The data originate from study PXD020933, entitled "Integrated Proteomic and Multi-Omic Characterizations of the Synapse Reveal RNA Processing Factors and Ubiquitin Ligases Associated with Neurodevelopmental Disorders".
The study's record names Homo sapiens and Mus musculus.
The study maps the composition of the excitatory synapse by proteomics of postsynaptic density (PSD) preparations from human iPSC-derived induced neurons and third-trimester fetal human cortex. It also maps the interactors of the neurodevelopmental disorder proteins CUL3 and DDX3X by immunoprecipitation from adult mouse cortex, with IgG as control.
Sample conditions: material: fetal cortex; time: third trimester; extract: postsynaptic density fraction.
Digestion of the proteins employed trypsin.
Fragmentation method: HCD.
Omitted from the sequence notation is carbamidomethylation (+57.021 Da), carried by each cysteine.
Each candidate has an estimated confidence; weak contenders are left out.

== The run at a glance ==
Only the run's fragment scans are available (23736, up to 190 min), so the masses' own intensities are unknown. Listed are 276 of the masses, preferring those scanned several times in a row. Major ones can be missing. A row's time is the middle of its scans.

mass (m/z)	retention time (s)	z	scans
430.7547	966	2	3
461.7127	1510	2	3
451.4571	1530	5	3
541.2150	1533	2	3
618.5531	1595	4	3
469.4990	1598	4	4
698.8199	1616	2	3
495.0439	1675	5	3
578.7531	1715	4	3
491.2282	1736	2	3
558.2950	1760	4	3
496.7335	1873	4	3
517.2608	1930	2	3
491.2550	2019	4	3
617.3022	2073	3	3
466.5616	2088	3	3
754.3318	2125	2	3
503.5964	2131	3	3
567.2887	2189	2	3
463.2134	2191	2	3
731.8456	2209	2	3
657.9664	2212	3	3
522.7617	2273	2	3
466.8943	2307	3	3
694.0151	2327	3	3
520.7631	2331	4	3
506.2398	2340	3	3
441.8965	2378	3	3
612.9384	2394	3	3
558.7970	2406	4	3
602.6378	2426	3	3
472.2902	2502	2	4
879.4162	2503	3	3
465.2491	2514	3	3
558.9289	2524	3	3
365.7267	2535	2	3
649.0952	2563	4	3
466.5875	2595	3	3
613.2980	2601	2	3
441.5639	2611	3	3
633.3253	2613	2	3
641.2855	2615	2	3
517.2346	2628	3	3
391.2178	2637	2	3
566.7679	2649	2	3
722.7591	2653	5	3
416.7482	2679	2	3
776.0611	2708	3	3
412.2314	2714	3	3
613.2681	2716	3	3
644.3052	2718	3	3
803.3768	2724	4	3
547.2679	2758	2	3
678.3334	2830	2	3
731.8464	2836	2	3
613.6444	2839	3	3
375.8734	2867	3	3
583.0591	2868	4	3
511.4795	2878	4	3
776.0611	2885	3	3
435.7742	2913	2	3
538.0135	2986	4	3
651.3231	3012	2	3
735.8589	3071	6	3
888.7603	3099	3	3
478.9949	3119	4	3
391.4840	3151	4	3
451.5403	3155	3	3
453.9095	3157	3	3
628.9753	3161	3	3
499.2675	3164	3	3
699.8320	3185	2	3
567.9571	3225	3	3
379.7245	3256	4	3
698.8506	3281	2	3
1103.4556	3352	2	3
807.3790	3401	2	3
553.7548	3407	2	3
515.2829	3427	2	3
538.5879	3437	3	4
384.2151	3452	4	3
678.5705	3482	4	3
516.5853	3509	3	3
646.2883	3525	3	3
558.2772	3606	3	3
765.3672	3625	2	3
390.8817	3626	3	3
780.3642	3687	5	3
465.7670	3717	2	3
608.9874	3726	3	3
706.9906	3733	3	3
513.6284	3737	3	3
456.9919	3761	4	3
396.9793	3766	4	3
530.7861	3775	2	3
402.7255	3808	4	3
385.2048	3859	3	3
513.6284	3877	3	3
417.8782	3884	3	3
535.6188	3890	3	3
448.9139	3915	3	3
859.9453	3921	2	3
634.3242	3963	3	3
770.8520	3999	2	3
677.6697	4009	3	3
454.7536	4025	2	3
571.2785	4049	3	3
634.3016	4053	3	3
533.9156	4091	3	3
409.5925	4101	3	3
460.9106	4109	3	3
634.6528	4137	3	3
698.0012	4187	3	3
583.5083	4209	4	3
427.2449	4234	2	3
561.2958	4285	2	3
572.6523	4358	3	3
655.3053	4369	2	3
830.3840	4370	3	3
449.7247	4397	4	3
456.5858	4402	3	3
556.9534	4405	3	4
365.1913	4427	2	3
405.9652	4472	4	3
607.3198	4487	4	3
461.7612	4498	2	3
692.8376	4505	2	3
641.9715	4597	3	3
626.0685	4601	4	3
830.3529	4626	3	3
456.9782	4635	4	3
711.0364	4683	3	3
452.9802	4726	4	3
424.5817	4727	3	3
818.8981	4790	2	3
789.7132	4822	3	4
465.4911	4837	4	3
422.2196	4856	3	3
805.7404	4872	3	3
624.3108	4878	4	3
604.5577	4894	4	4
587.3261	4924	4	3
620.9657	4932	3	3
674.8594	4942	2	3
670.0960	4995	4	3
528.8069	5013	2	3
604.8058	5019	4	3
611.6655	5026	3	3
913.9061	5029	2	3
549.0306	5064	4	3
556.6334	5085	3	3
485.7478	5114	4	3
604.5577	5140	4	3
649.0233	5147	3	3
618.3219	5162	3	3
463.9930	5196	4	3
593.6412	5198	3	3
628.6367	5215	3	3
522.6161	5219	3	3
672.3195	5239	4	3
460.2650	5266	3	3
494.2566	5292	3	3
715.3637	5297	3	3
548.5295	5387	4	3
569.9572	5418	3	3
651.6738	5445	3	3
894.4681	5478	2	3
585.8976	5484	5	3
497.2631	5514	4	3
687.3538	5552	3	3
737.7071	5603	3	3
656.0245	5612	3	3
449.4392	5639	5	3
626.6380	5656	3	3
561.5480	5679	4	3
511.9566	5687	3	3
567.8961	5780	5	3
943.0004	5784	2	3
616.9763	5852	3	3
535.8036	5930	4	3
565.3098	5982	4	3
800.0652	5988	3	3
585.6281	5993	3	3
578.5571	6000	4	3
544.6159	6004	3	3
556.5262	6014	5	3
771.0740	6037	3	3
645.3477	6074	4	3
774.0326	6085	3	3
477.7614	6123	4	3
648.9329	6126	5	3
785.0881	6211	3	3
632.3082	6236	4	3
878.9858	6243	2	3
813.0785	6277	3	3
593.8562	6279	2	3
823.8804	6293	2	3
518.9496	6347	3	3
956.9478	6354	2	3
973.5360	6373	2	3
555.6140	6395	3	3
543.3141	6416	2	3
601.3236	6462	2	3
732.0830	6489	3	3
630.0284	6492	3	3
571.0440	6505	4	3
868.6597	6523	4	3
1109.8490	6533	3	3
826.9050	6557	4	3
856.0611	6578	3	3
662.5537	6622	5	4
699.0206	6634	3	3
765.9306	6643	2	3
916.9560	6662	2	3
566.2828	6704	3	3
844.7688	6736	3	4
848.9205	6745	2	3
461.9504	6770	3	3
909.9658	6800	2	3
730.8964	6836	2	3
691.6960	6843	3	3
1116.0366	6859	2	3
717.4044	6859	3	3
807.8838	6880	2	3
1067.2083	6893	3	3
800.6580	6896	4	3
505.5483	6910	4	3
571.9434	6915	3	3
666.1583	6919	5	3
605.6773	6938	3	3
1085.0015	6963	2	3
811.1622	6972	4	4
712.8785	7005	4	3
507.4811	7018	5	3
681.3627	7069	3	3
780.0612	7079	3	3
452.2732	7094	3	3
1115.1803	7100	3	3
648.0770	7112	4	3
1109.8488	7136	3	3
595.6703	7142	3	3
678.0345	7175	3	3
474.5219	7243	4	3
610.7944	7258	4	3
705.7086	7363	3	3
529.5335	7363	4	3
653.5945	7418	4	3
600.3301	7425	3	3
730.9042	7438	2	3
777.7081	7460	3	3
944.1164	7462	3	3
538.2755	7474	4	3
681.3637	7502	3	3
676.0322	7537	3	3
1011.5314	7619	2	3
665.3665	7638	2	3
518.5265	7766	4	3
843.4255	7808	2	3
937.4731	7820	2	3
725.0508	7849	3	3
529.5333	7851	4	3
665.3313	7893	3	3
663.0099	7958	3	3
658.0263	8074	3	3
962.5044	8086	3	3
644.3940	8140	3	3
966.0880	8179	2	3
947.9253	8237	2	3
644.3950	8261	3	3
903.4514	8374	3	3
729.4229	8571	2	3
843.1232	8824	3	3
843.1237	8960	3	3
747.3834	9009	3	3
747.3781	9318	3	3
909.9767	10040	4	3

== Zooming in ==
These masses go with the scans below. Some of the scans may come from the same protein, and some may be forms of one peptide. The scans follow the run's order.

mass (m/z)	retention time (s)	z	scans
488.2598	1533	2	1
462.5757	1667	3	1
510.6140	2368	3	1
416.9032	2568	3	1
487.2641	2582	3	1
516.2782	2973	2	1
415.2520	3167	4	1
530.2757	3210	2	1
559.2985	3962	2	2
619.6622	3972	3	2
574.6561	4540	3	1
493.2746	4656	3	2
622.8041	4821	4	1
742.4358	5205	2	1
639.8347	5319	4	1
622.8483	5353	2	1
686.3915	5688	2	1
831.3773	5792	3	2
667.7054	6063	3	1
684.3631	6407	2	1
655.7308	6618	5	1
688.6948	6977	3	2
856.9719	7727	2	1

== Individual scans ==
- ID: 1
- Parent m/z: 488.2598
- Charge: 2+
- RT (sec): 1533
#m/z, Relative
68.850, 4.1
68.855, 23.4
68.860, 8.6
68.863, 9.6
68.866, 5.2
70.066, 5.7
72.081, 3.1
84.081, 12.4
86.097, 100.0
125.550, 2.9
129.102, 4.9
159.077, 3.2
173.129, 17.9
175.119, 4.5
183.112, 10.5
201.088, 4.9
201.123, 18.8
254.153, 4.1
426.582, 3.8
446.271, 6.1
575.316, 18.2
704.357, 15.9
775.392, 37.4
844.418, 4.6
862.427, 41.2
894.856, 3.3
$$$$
Fragment ions: immonium V 72.081 | immonium L/I 86.097 | int SA 159.077 | a2+ 173.129 | y1+ 175.119 | b2-H2O+ 183.112 | int AE 201.088 | b2+ 201.123 | b3-H2O+ 254.153 | y4+ 446.271 | y5+ 575.316 | y6+ 704.357 | y7+ 775.392 | y8-H2O+ 844.418 | y8+ 862.427
Potential peptides:
- ISAEETVAR | secure

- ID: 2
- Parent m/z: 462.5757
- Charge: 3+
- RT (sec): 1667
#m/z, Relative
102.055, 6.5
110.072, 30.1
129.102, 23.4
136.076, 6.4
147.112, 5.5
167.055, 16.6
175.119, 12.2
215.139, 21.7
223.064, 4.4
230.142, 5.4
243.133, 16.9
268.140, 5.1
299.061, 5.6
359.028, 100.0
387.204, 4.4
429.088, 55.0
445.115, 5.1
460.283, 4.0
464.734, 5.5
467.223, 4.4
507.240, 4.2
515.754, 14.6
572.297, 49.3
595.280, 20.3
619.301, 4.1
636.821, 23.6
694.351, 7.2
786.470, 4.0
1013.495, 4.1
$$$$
Fragment ions: immonium E 102.055 | y1+ 175.119 | a2+ 215.139 | y3++ 230.142 | b2+ 243.133 | y6++ 387.204 | y8-NH3++ 507.240 | y8++ 515.754 | y9++ 572.297 | y10++ 636.821
Potential peptides:
- LELQEAQDQRR | secure

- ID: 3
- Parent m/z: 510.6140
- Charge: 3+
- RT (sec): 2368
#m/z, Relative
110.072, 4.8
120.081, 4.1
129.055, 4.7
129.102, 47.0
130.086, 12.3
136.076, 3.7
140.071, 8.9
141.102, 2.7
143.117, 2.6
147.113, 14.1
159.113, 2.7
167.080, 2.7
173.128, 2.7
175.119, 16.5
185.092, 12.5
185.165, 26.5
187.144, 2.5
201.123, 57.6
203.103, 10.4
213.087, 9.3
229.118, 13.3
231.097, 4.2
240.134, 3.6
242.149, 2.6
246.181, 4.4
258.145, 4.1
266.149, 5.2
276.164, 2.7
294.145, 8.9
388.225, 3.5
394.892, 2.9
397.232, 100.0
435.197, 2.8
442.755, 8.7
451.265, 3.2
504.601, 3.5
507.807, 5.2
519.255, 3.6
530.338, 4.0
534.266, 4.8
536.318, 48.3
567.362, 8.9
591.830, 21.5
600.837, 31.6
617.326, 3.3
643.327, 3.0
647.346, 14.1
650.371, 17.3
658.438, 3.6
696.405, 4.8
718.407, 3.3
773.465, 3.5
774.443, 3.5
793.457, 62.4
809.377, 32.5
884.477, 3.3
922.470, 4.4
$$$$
Fragment ions: y1+ 175.119 | a2+ 203.103 | b2-H2O+ 213.087 | b2+ 231.097 | y7-NH3++ 442.755 | y7++ 451.265 | y8++ 507.807 | y4+ 530.338 | y9++ 536.318 | y10-H2O++ 591.830 | y10++ 600.837 | y11++ 650.371 | y5+ 658.438 | y6+ 773.465
Potential peptides:
- ETVEGLQDKLNKR | secure

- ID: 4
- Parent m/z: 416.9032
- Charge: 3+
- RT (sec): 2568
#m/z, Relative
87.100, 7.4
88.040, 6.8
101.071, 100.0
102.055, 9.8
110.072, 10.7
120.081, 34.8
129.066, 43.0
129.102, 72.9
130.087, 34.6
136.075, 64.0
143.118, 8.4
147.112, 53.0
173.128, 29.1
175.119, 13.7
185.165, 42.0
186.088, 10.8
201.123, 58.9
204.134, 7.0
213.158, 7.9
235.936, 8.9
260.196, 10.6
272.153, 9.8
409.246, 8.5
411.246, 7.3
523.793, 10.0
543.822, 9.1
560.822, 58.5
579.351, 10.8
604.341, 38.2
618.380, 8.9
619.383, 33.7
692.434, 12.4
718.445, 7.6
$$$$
Fragment ions: immonium D 88.040 | a2+ 101.071 | b2+ 129.066 | y1-H2O+ 129.102 | y1-NH3+ 130.087 | immonium Y 136.075 | y1+ 147.112 | b3+ 186.088 | y3+ 409.246 | y9-NH3++ 523.793 | y10++ 560.822 | y5+ 579.351 | y6+ 692.434
Potential peptides:
- GAGQDKLGIYVK | secure

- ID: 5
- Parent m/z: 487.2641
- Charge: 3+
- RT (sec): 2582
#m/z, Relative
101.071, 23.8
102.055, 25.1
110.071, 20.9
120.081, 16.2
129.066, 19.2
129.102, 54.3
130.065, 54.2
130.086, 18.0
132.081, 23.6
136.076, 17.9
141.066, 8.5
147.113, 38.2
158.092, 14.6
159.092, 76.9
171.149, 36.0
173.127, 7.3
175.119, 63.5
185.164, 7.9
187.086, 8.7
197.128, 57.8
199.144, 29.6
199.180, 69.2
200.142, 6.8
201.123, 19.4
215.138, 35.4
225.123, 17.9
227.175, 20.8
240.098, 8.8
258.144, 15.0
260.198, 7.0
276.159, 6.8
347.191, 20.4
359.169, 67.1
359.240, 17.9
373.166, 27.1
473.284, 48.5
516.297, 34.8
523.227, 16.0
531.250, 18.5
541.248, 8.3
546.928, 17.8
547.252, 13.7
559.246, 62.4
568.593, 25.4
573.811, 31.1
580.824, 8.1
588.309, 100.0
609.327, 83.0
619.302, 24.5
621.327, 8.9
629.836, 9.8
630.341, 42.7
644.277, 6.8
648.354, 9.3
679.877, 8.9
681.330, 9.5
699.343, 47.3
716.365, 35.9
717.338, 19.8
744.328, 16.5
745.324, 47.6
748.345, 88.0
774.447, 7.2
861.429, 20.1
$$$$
Fragment ions: a1+ 102.055 | y1-H2O+ 129.102 | y1-NH3+ 130.086 | y1+ 147.113 | a2+ 215.138 | b2-H2O+ 225.123 | y2-H2O+ 258.144 | y2+ 276.159 | y3+ 347.191 | y9++ 516.297 | y10++ 573.811 | y11++ 609.327 | y6-H2O+ 630.341 | y6+ 648.354 | b6-H2O+ 681.330 | b6+ 699.343
Potential peptides:
- ELADNRLTTVAEK | secure
Apparently also in the isolation window: TDRDAWQDNALR, charge 3, m/z 487.57; its peaks: y1+ 175.119 | y3+ 359.240 | y4+ 473.284 | b5+ 559.246 | y5+ 588.309 | y6+ 716.365 | b6+ 745.324

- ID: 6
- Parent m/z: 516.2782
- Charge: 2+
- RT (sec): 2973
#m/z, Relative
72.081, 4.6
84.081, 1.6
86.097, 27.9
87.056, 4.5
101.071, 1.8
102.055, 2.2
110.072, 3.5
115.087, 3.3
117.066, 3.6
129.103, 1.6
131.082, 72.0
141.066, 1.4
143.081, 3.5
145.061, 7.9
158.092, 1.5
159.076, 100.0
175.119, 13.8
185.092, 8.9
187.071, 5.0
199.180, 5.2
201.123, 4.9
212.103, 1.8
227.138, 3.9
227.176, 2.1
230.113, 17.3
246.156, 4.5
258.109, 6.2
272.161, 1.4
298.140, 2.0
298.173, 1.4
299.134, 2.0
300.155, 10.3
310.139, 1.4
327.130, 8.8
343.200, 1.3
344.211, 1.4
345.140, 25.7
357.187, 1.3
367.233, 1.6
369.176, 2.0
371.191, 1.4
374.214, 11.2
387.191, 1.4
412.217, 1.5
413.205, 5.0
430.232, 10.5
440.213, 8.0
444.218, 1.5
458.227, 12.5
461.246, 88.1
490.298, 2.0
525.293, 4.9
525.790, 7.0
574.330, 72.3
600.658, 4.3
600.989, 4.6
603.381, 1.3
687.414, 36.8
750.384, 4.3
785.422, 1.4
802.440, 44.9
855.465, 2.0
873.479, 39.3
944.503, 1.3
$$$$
Fragment ions: immonium L/I 86.097 | immonium Q 101.071 | int AA-CO 115.087 | a2+ 131.082 | b2-H2O+ 141.066 | int AA 143.081 | y1-NH3+ 158.092 | b2+ 159.076 | y1+ 175.119 | int AD 187.071 | int LI-CO 199.180 | int IS 201.123 | b3-H2O+ 212.103 | int LI 227.176 | b3+ 230.113 | y2+ 246.156 | int AAD 258.109 | int ADL 300.155 | b4-H2O+ 327.130 | y6++ 344.211 | b4+ 345.140 | y3-NH3+ 357.187 | int AADL 371.191 | y3+ 374.214 | a5+ 430.232 | b5-H2O+ 440.213 | y4-NH3+ 444.218 | b5+ 458.227 | y4+ 461.246 | y5+ 574.330 | y6+ 687.414 | y7-NH3+ 785.422 | y7+ 802.440 | y8-H2O+ 855.465 | y8+ 873.479
Potential peptides:
- SAADLISQAR | secure

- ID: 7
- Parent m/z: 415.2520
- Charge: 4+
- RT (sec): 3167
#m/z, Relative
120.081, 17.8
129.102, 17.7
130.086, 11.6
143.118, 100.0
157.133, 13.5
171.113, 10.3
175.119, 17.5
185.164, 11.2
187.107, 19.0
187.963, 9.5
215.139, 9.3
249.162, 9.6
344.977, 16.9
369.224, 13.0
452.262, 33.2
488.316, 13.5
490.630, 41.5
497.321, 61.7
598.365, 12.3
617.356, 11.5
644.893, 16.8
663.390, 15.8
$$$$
Fragment ions: y1-H2O+ 129.102 | y1-NH3+ 130.086 | a2+ 143.118 | b2+ 171.113 | y4++ 249.162 | int TPPR 452.262 | y4+ 497.321 | y5+ 598.365 | y11++ 644.893
Potential peptides:
- GLQALRPPQVTPPRK | probable

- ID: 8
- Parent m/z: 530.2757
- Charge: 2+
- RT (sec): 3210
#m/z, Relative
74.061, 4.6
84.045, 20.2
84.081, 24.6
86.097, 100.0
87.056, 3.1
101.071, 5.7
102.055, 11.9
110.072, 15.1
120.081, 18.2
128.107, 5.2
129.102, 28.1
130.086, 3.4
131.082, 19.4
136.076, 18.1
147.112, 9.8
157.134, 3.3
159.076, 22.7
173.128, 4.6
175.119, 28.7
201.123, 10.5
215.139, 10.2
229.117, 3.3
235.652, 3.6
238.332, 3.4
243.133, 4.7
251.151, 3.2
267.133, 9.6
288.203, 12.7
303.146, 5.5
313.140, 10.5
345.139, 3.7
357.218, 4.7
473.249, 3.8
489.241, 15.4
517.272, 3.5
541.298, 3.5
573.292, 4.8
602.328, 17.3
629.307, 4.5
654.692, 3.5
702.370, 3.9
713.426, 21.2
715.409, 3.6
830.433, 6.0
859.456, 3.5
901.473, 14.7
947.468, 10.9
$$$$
Relative to scan 6, the neutral mass is about 28.00 Da heavier. Recurring here: scan 6's b2+, b4+ and y1+. Moved by the same mass: that scan's y4+ to 489.241, y5+ to 602.328, y6+ to 715.409, y7+ to 830.433, y8+ to 901.473.
Fragment ions: immonium Q-NH3 84.045 | immonium L/I 86.097 | immonium Q 101.071 | a2+ 131.082 | b2+ 159.076 | y1+ 175.119 | int DL-CO 201.123 | int DL 229.117 | b4+ 345.139 | y4+ 489.241 | y5+ 602.328 | y6+ 715.409 | y7+ 830.433 | y8+ 901.473
Potential peptides:
- SAADLIS[Formyl]QAR | probable

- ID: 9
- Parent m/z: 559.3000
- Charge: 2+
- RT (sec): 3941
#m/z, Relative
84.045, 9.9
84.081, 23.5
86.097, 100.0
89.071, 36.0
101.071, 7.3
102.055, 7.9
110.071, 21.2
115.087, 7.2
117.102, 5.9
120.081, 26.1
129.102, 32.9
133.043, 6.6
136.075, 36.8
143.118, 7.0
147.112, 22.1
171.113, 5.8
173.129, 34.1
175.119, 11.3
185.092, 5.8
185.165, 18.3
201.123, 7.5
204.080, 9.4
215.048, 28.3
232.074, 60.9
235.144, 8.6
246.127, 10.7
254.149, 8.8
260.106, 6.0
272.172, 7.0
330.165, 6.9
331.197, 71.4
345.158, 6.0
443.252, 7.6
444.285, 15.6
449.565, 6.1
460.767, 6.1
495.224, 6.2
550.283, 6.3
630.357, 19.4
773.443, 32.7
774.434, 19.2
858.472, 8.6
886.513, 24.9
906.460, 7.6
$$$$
Fragment ions: immonium E-H2O 84.045 | immonium K-NH3 84.081 | immonium L/I 86.097 | immonium E 102.055 | y1-H2O+ 129.102 | immonium C(cam) 133.043 | y1+ 147.112 | int IS-CO 173.129 | int PS 185.092 | int IS 201.123 | a2+ 204.080 | b2+ 232.074 | int ISE 330.165 | y3+ 331.197 | b3+ 345.158 | int ISEI 443.252 | y4+ 444.285 | y7+ 773.443
Potential peptides:
- ACISEILPSK | secure

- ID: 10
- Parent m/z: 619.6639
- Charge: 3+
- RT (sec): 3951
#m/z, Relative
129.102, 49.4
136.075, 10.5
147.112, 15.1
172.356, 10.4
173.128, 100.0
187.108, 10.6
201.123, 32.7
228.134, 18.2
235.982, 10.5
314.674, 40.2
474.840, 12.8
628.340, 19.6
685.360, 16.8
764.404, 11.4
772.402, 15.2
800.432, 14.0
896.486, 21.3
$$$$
Fragment ions: y1-H2O+ 129.102 | y1+ 147.112 | a2+ 173.128 | b2+ 201.123 | int LN 228.134 | y6++ 314.674 | y6+ 628.340 | y7+ 685.360 | y15++ 764.404
Potential peptides:
- SLEDLKATLNSGPGAQQK | probable

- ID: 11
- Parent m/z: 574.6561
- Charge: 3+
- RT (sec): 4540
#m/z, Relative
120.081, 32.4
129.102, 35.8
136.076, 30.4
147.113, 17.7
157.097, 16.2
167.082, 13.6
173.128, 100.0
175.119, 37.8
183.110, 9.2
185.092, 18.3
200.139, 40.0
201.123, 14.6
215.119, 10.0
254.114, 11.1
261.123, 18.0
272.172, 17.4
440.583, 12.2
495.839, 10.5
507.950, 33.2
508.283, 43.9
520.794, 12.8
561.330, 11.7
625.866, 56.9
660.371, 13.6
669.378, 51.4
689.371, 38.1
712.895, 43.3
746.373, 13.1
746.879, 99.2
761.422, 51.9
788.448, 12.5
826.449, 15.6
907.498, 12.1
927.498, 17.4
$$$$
Fragment ions: int PS-CO 157.097 | int PS-H2O 167.082 | a2+ 173.128 | y1+ 175.119 | b2-H2O+ 183.110 | int PS 185.092 | b2+ 201.123 | y14+++ 507.950 | b10-H2O++ 508.283 | y9++ 520.794 | y5+ 561.330 | y11++ 625.866 | y12-H2O++ 660.371 | y12++ 669.378 | y13++ 712.895 | y14++ 761.422 | y7+ 826.449 | y8+ 927.498
Potential peptides:
- SLPSSPLLTHQSISVR | secure

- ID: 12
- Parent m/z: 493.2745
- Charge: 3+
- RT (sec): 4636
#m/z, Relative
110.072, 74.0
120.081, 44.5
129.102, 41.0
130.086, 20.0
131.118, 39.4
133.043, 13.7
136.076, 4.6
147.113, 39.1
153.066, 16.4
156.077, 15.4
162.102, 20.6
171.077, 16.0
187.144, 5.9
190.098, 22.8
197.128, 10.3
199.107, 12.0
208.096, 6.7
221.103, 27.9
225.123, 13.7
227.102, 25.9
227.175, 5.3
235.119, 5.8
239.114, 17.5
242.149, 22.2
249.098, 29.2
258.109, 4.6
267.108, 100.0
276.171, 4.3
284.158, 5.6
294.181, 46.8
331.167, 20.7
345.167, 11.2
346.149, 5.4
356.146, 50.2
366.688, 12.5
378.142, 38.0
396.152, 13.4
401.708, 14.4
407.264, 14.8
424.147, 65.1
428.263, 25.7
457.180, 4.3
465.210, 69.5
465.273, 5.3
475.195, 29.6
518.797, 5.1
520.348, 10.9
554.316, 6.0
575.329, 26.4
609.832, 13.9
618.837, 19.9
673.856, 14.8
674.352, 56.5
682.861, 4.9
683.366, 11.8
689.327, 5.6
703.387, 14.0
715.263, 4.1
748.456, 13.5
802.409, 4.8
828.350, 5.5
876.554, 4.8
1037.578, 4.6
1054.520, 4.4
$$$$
Fragment ions: immonium F 120.081 | y1-H2O+ 129.102 | y1-NH3+ 130.086 | immonium C(cam) 133.043 | y1+ 147.113 | b2-NH3+ 225.123 | b2+ 242.149 | y2-H2O+ 276.171 | y2+ 294.181 | y3+ 407.264 | int ACKD 475.195 | y8++ 518.797 | y4+ 520.348 | y9++ 554.316 | y10-H2O++ 609.832 | y10++ 618.837 | y11-H2O++ 673.856 | y11-NH3++ 674.352 | y11++ 682.861 | y6+ 748.456 | b7-NH3+ 828.350 | y7+ 876.554 | b9-NH3+ 1054.520
Potential peptides:
- LQEACKDILLFK | secure

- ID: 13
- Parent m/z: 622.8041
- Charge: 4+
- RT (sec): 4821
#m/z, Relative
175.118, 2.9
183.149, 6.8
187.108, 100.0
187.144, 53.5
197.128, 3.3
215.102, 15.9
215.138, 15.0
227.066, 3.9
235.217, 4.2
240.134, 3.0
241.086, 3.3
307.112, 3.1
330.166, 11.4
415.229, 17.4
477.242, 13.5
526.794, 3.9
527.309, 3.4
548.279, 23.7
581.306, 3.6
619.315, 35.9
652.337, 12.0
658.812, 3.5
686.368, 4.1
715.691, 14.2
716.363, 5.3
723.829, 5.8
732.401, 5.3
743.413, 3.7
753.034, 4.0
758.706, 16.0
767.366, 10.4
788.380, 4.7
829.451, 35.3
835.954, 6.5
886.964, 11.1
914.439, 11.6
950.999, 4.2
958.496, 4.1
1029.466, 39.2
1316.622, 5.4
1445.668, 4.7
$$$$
Fragment ions: y1+ 175.118 | a2+ 187.108 | b2+ 215.102 | y8++ 415.229 | y4+ 477.242 | y5+ 548.279 | y6+ 619.315 | y12++ 686.368 | y18+++ 715.691 | y7+ 732.401 | y19+++ 758.706 | y8+ 829.451 | y14++ 835.954 | y16++ 950.999 | y9+ 958.496
Potential peptides:
- DVEDEETWIREKEPIAASTNR | secure

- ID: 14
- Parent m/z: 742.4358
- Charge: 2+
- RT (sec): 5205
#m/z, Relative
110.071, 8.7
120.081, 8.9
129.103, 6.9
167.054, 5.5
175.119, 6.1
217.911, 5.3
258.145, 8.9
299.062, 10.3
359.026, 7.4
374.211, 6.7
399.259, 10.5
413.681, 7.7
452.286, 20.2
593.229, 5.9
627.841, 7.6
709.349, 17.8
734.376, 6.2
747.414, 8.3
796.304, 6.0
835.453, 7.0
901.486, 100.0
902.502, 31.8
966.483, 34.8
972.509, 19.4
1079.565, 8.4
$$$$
Fragment ions: y1+ 175.119 | y7++ 374.211 | b4+ 399.259 | y7+ 747.414 | y9+ 901.486
Potential peptides:
- LTLALAPGPPPPPSR | probable

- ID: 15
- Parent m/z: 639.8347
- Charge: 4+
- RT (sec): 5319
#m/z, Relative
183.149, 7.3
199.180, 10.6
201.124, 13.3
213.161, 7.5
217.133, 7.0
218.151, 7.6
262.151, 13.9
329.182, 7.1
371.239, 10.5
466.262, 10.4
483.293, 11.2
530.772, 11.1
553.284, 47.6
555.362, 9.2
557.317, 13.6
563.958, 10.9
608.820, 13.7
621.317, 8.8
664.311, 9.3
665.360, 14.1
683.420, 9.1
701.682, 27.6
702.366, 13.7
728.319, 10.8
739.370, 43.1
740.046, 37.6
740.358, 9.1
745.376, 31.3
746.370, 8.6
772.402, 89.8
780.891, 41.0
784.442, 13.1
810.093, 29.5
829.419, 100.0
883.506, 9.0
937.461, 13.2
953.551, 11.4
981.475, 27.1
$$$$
Fragment ions: a2+ 199.180 | b5-NH3+ 466.262 | b5+ 483.293 | y14+++ 553.284 | y10++ 608.820 | y11++ 665.360 | y12++ 745.376 | y13++ 780.891 | y14++ 829.419 | y16++ 937.461
Potential peptides:
- IIANALSSEPACLAEIEEDKARR | probable

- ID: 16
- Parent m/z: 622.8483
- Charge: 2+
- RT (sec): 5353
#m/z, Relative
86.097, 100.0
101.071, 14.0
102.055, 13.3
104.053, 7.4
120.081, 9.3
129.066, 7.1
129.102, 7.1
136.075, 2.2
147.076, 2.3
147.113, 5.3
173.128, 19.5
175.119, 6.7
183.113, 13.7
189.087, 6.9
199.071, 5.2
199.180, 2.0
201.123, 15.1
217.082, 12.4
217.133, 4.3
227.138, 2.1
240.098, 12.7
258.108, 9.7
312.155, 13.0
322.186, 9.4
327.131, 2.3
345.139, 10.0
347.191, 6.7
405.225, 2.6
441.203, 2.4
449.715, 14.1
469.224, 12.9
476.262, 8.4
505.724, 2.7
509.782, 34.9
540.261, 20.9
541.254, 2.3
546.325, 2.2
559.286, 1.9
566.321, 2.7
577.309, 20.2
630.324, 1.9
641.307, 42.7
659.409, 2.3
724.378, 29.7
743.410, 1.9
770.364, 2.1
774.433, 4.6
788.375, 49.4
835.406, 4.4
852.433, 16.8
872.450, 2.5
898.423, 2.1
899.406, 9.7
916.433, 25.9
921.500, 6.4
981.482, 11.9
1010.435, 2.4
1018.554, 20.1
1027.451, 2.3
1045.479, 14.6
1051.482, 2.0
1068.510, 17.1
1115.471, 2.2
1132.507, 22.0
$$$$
Fragment ions: immonium L/I 86.097 | immonium Q 101.071 | immonium E 102.055 | immonium F 120.081 | y1-H2O+ 129.102 | y1+ 147.113 | b2+ 227.138 | b8-H2O++ 476.262 | y8++ 509.782 | y9++ 566.321 | int PFQKE 630.324 | int PFQKEL 743.410 | y6+ 774.433 | y7+ 921.500 | y8+ 1018.554
Potential peptides:
- [Acetyl]-ALPFQKELEK | secure

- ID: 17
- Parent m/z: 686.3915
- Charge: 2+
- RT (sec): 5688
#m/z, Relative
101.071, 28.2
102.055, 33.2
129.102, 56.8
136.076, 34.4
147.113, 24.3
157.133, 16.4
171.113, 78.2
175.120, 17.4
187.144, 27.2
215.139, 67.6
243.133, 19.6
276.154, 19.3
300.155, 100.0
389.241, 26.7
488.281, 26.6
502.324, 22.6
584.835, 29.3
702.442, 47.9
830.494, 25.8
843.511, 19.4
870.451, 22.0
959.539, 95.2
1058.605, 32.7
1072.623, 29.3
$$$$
Fragment ions: immonium Q 101.071 | immonium E 102.055 | y1-H2O+ 129.102 | y1+ 147.113 | b2+ 171.113 | int EL-CO 215.139 | int EL 243.133 | y2+ 276.154 | b3+ 300.155 | y3+ 389.241 | y4+ 502.324 | y6+ 702.442 | y7+ 830.494 | b8+ 870.451 | y8+ 959.539 | y9+ 1072.623
Potential peptides:
- IGELEQSLLLEK | secure

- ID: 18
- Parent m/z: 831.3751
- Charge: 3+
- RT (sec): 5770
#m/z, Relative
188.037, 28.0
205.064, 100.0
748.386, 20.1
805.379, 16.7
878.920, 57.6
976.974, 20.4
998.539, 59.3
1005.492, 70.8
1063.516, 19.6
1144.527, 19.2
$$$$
Fragment ions: b2+ 205.064 | y16++ 805.379 | y17++ 878.920 | y19++ 976.974 | y11+ 998.539 | y20++ 1005.492 | y22++ 1144.527
Potential peptides:
- GM[Oxidation]YDGPVFDLTTT[Phospho]PKGGTPAGSAR | uncertain
- GM[Oxidation]YDGPVFDLT[Phospho]TTPKGGTPAGSAR | outside chance
- GM[Oxidation]YDGPVFDLTT[Phospho]TPKGGTPAGSAR | outside chance
Positional isomers that this scan does not fully resolve.

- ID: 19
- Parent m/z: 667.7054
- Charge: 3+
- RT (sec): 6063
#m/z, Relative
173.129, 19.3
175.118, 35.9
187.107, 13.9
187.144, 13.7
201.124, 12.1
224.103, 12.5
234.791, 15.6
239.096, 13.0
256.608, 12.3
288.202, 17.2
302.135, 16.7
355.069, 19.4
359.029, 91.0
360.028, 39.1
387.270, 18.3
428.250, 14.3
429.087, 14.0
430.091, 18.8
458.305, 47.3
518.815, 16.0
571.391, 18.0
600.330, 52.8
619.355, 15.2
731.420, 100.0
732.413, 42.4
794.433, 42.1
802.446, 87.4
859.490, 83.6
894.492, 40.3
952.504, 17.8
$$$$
Fragment ions: y1+ 175.118 | int SV 187.107 | y2+ 288.202 | y3+ 387.270 | y4+ 458.305 | y5+ 571.391 | y11++ 600.330 | b7+ 802.446
Potential peptides:
- KFNEIVAPGSVQCLAVLR | probable

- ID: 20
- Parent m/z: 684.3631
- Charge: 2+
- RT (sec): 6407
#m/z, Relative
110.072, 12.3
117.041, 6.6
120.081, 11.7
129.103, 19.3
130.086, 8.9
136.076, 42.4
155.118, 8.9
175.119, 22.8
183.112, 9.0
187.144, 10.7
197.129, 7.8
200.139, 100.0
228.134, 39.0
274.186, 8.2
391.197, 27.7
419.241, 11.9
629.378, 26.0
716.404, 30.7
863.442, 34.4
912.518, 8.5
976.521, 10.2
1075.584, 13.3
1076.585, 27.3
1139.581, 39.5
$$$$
Fragment ions: immonium F 120.081 | immonium Y 136.076 | y1+ 175.119 | a2+ 200.139 | b2+ 228.134 | b3+ 391.197 | y3+ 419.241 | y5+ 629.378 | y6+ 716.404 | y7+ 863.442 | y8+ 976.521 | y9-CH4SO+ 1075.584 | y9-CH4SO+ isotope 1076.585 | y9+ 1139.581
Potential peptides:
- NIYLM[Oxidation]SPLPFR selected as M+1 | secure

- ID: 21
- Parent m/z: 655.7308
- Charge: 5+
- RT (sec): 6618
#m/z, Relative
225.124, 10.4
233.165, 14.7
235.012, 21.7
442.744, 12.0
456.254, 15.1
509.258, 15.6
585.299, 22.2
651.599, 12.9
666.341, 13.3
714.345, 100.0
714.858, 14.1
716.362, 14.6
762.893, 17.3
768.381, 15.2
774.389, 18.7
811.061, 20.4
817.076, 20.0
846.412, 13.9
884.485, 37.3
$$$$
Fragment ions: y8++ 442.744 | b4+ 456.254 | b5+ 585.299 | b6+ 714.345 | y14++ 762.893 | y8+ 884.485
Potential peptides:
- RGEIEELQQCLLHSGPPPPDHPDAAEILR | uncertain

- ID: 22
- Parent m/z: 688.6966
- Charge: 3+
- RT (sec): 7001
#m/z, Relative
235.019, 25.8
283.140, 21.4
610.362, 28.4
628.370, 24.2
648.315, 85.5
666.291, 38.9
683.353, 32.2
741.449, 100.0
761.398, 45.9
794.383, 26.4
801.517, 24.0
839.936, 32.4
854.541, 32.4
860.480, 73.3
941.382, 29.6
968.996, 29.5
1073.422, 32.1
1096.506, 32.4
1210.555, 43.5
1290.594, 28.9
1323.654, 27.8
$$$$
Fragment ions: b3-H2O+ 283.140 | b6-H2O+ 610.362 | b6+ 628.370 | y4+ 666.291 | b7+ 741.449 | y5+ 794.383 | b8+ 854.541 | y8+ 1096.506 | y9+ 1210.555 | y10+ 1323.654
Potential peptides:
- KGDILTLLNSTNKDW[Dioxidation]WK | outside chance
- KGDILTLLNSTNKDWW[Dioxidation]K | outside chance
Positional isomers that this scan does not fully resolve.

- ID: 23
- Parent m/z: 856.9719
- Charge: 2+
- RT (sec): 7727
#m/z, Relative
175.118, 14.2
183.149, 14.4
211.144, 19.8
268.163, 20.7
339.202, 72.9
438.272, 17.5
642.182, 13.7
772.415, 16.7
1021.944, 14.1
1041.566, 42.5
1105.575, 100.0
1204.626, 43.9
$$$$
Fragment ions: y1+ 175.118 | int LP-CO 183.149 | int LP 211.144 | b3+ 268.163 | int PLQ 339.202 | int PLQV 438.272 | y10-CH4SO+ 1041.566 | y10+ 1105.575 | y11+ 1204.626
Potential peptides:
- GLPLQVGGSIENLLM[Oxidation]R | probable

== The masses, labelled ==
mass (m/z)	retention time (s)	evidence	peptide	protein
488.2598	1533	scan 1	ISAEETVAR	PRR36
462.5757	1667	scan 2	LELQEAQDQRR	CLIP2
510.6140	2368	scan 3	ETVEGLQDKLNKR	CLIP2
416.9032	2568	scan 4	GAGQDKLGIYVK	AFDN
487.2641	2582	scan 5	ELADNRLTTVAEK	CLIP2
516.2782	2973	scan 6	SAADLISQAR	DPYSL3
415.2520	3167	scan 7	GLQALRPPQVTPPRK	PRR36
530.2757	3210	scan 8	SAADLIS[Formyl]QAR	DPYSL3
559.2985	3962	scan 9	ACISEILPSK	SORBS1 (or a close relative)
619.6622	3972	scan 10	SLEDLKATLNSGPGAQQK	CLIP2
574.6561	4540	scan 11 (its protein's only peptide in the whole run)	SLPSSPLLTHQSISVR	Tanc2 (rests on one peptide)
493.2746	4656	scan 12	LQEACKDILLFK	PRKAR2B (or a close relative)
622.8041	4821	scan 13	DVEDEETWIREKEPIAASTNR	SPTAN1
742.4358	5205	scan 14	LTLALAPGPPPPPSR	PRR36
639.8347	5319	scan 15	IIANALSSEPACLAEIEEDKARR	PRKDC
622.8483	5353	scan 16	[Acetyl]-ALPFQKELEK	TMOD2
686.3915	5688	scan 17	IGELEQSLLLEK	CLIP2
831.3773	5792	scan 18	GM[Oxidation]YDGPVFDLTTT[Phospho]PKGGTPAGSAR (site uncertain)	DPYSL3
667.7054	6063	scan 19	KFNEIVAPGSVQCLAVLR	CDC42BPB
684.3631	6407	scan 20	NIYLM[Oxidation]SPLPFR selected as M+1	SORBS1
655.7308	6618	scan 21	RGEIEELQQCLLHSGPPPPDHPDAAEILR (uncertain)	CLIP2, if the peptide is right
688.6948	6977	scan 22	KGDILTLLNSTNKDW[Dioxidation]WK (only a guess)	SPTAN1, if the peptide is right
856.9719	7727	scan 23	GLPLQVGGSIENLLM[Oxidation]R	SORBS1

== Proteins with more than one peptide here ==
- Scans 1, 7 and 14: 3 peptides of Proline-rich protein 36 (PRR36, Q9H6K5). These scans cover residues 136-144, 276-290 and 1094-1108 of its 1346 residues.
- Scans 2, 3, 5, 10 and 17: 5 peptides of CAP-Gly domain-containing linker protein 2 (CLIP2, Q9UDT6). These scans cover residues 470-481, 490-502, 627-644, 716-726 and 823-835 of its 1046 residues. Scan 21 may belong here too.
- Scans 6, 8 and 18: 2 peptides of Dihydropyrimidinase-related protein 3 (DPYSL3, Q14195). These scans cover residues 259-268 and 497-520 of its 570 residues.
- Scans 9, 20 and 23: 3 peptides of Isoform 12 of Sorbin and SH3 domain-containing protein 1 (SORBS1, Q9BX66-12). These scans cover residues 518-527, 570-585 and 852-862 of its 1294 residues. 1 of the peptides could also come from a close relative.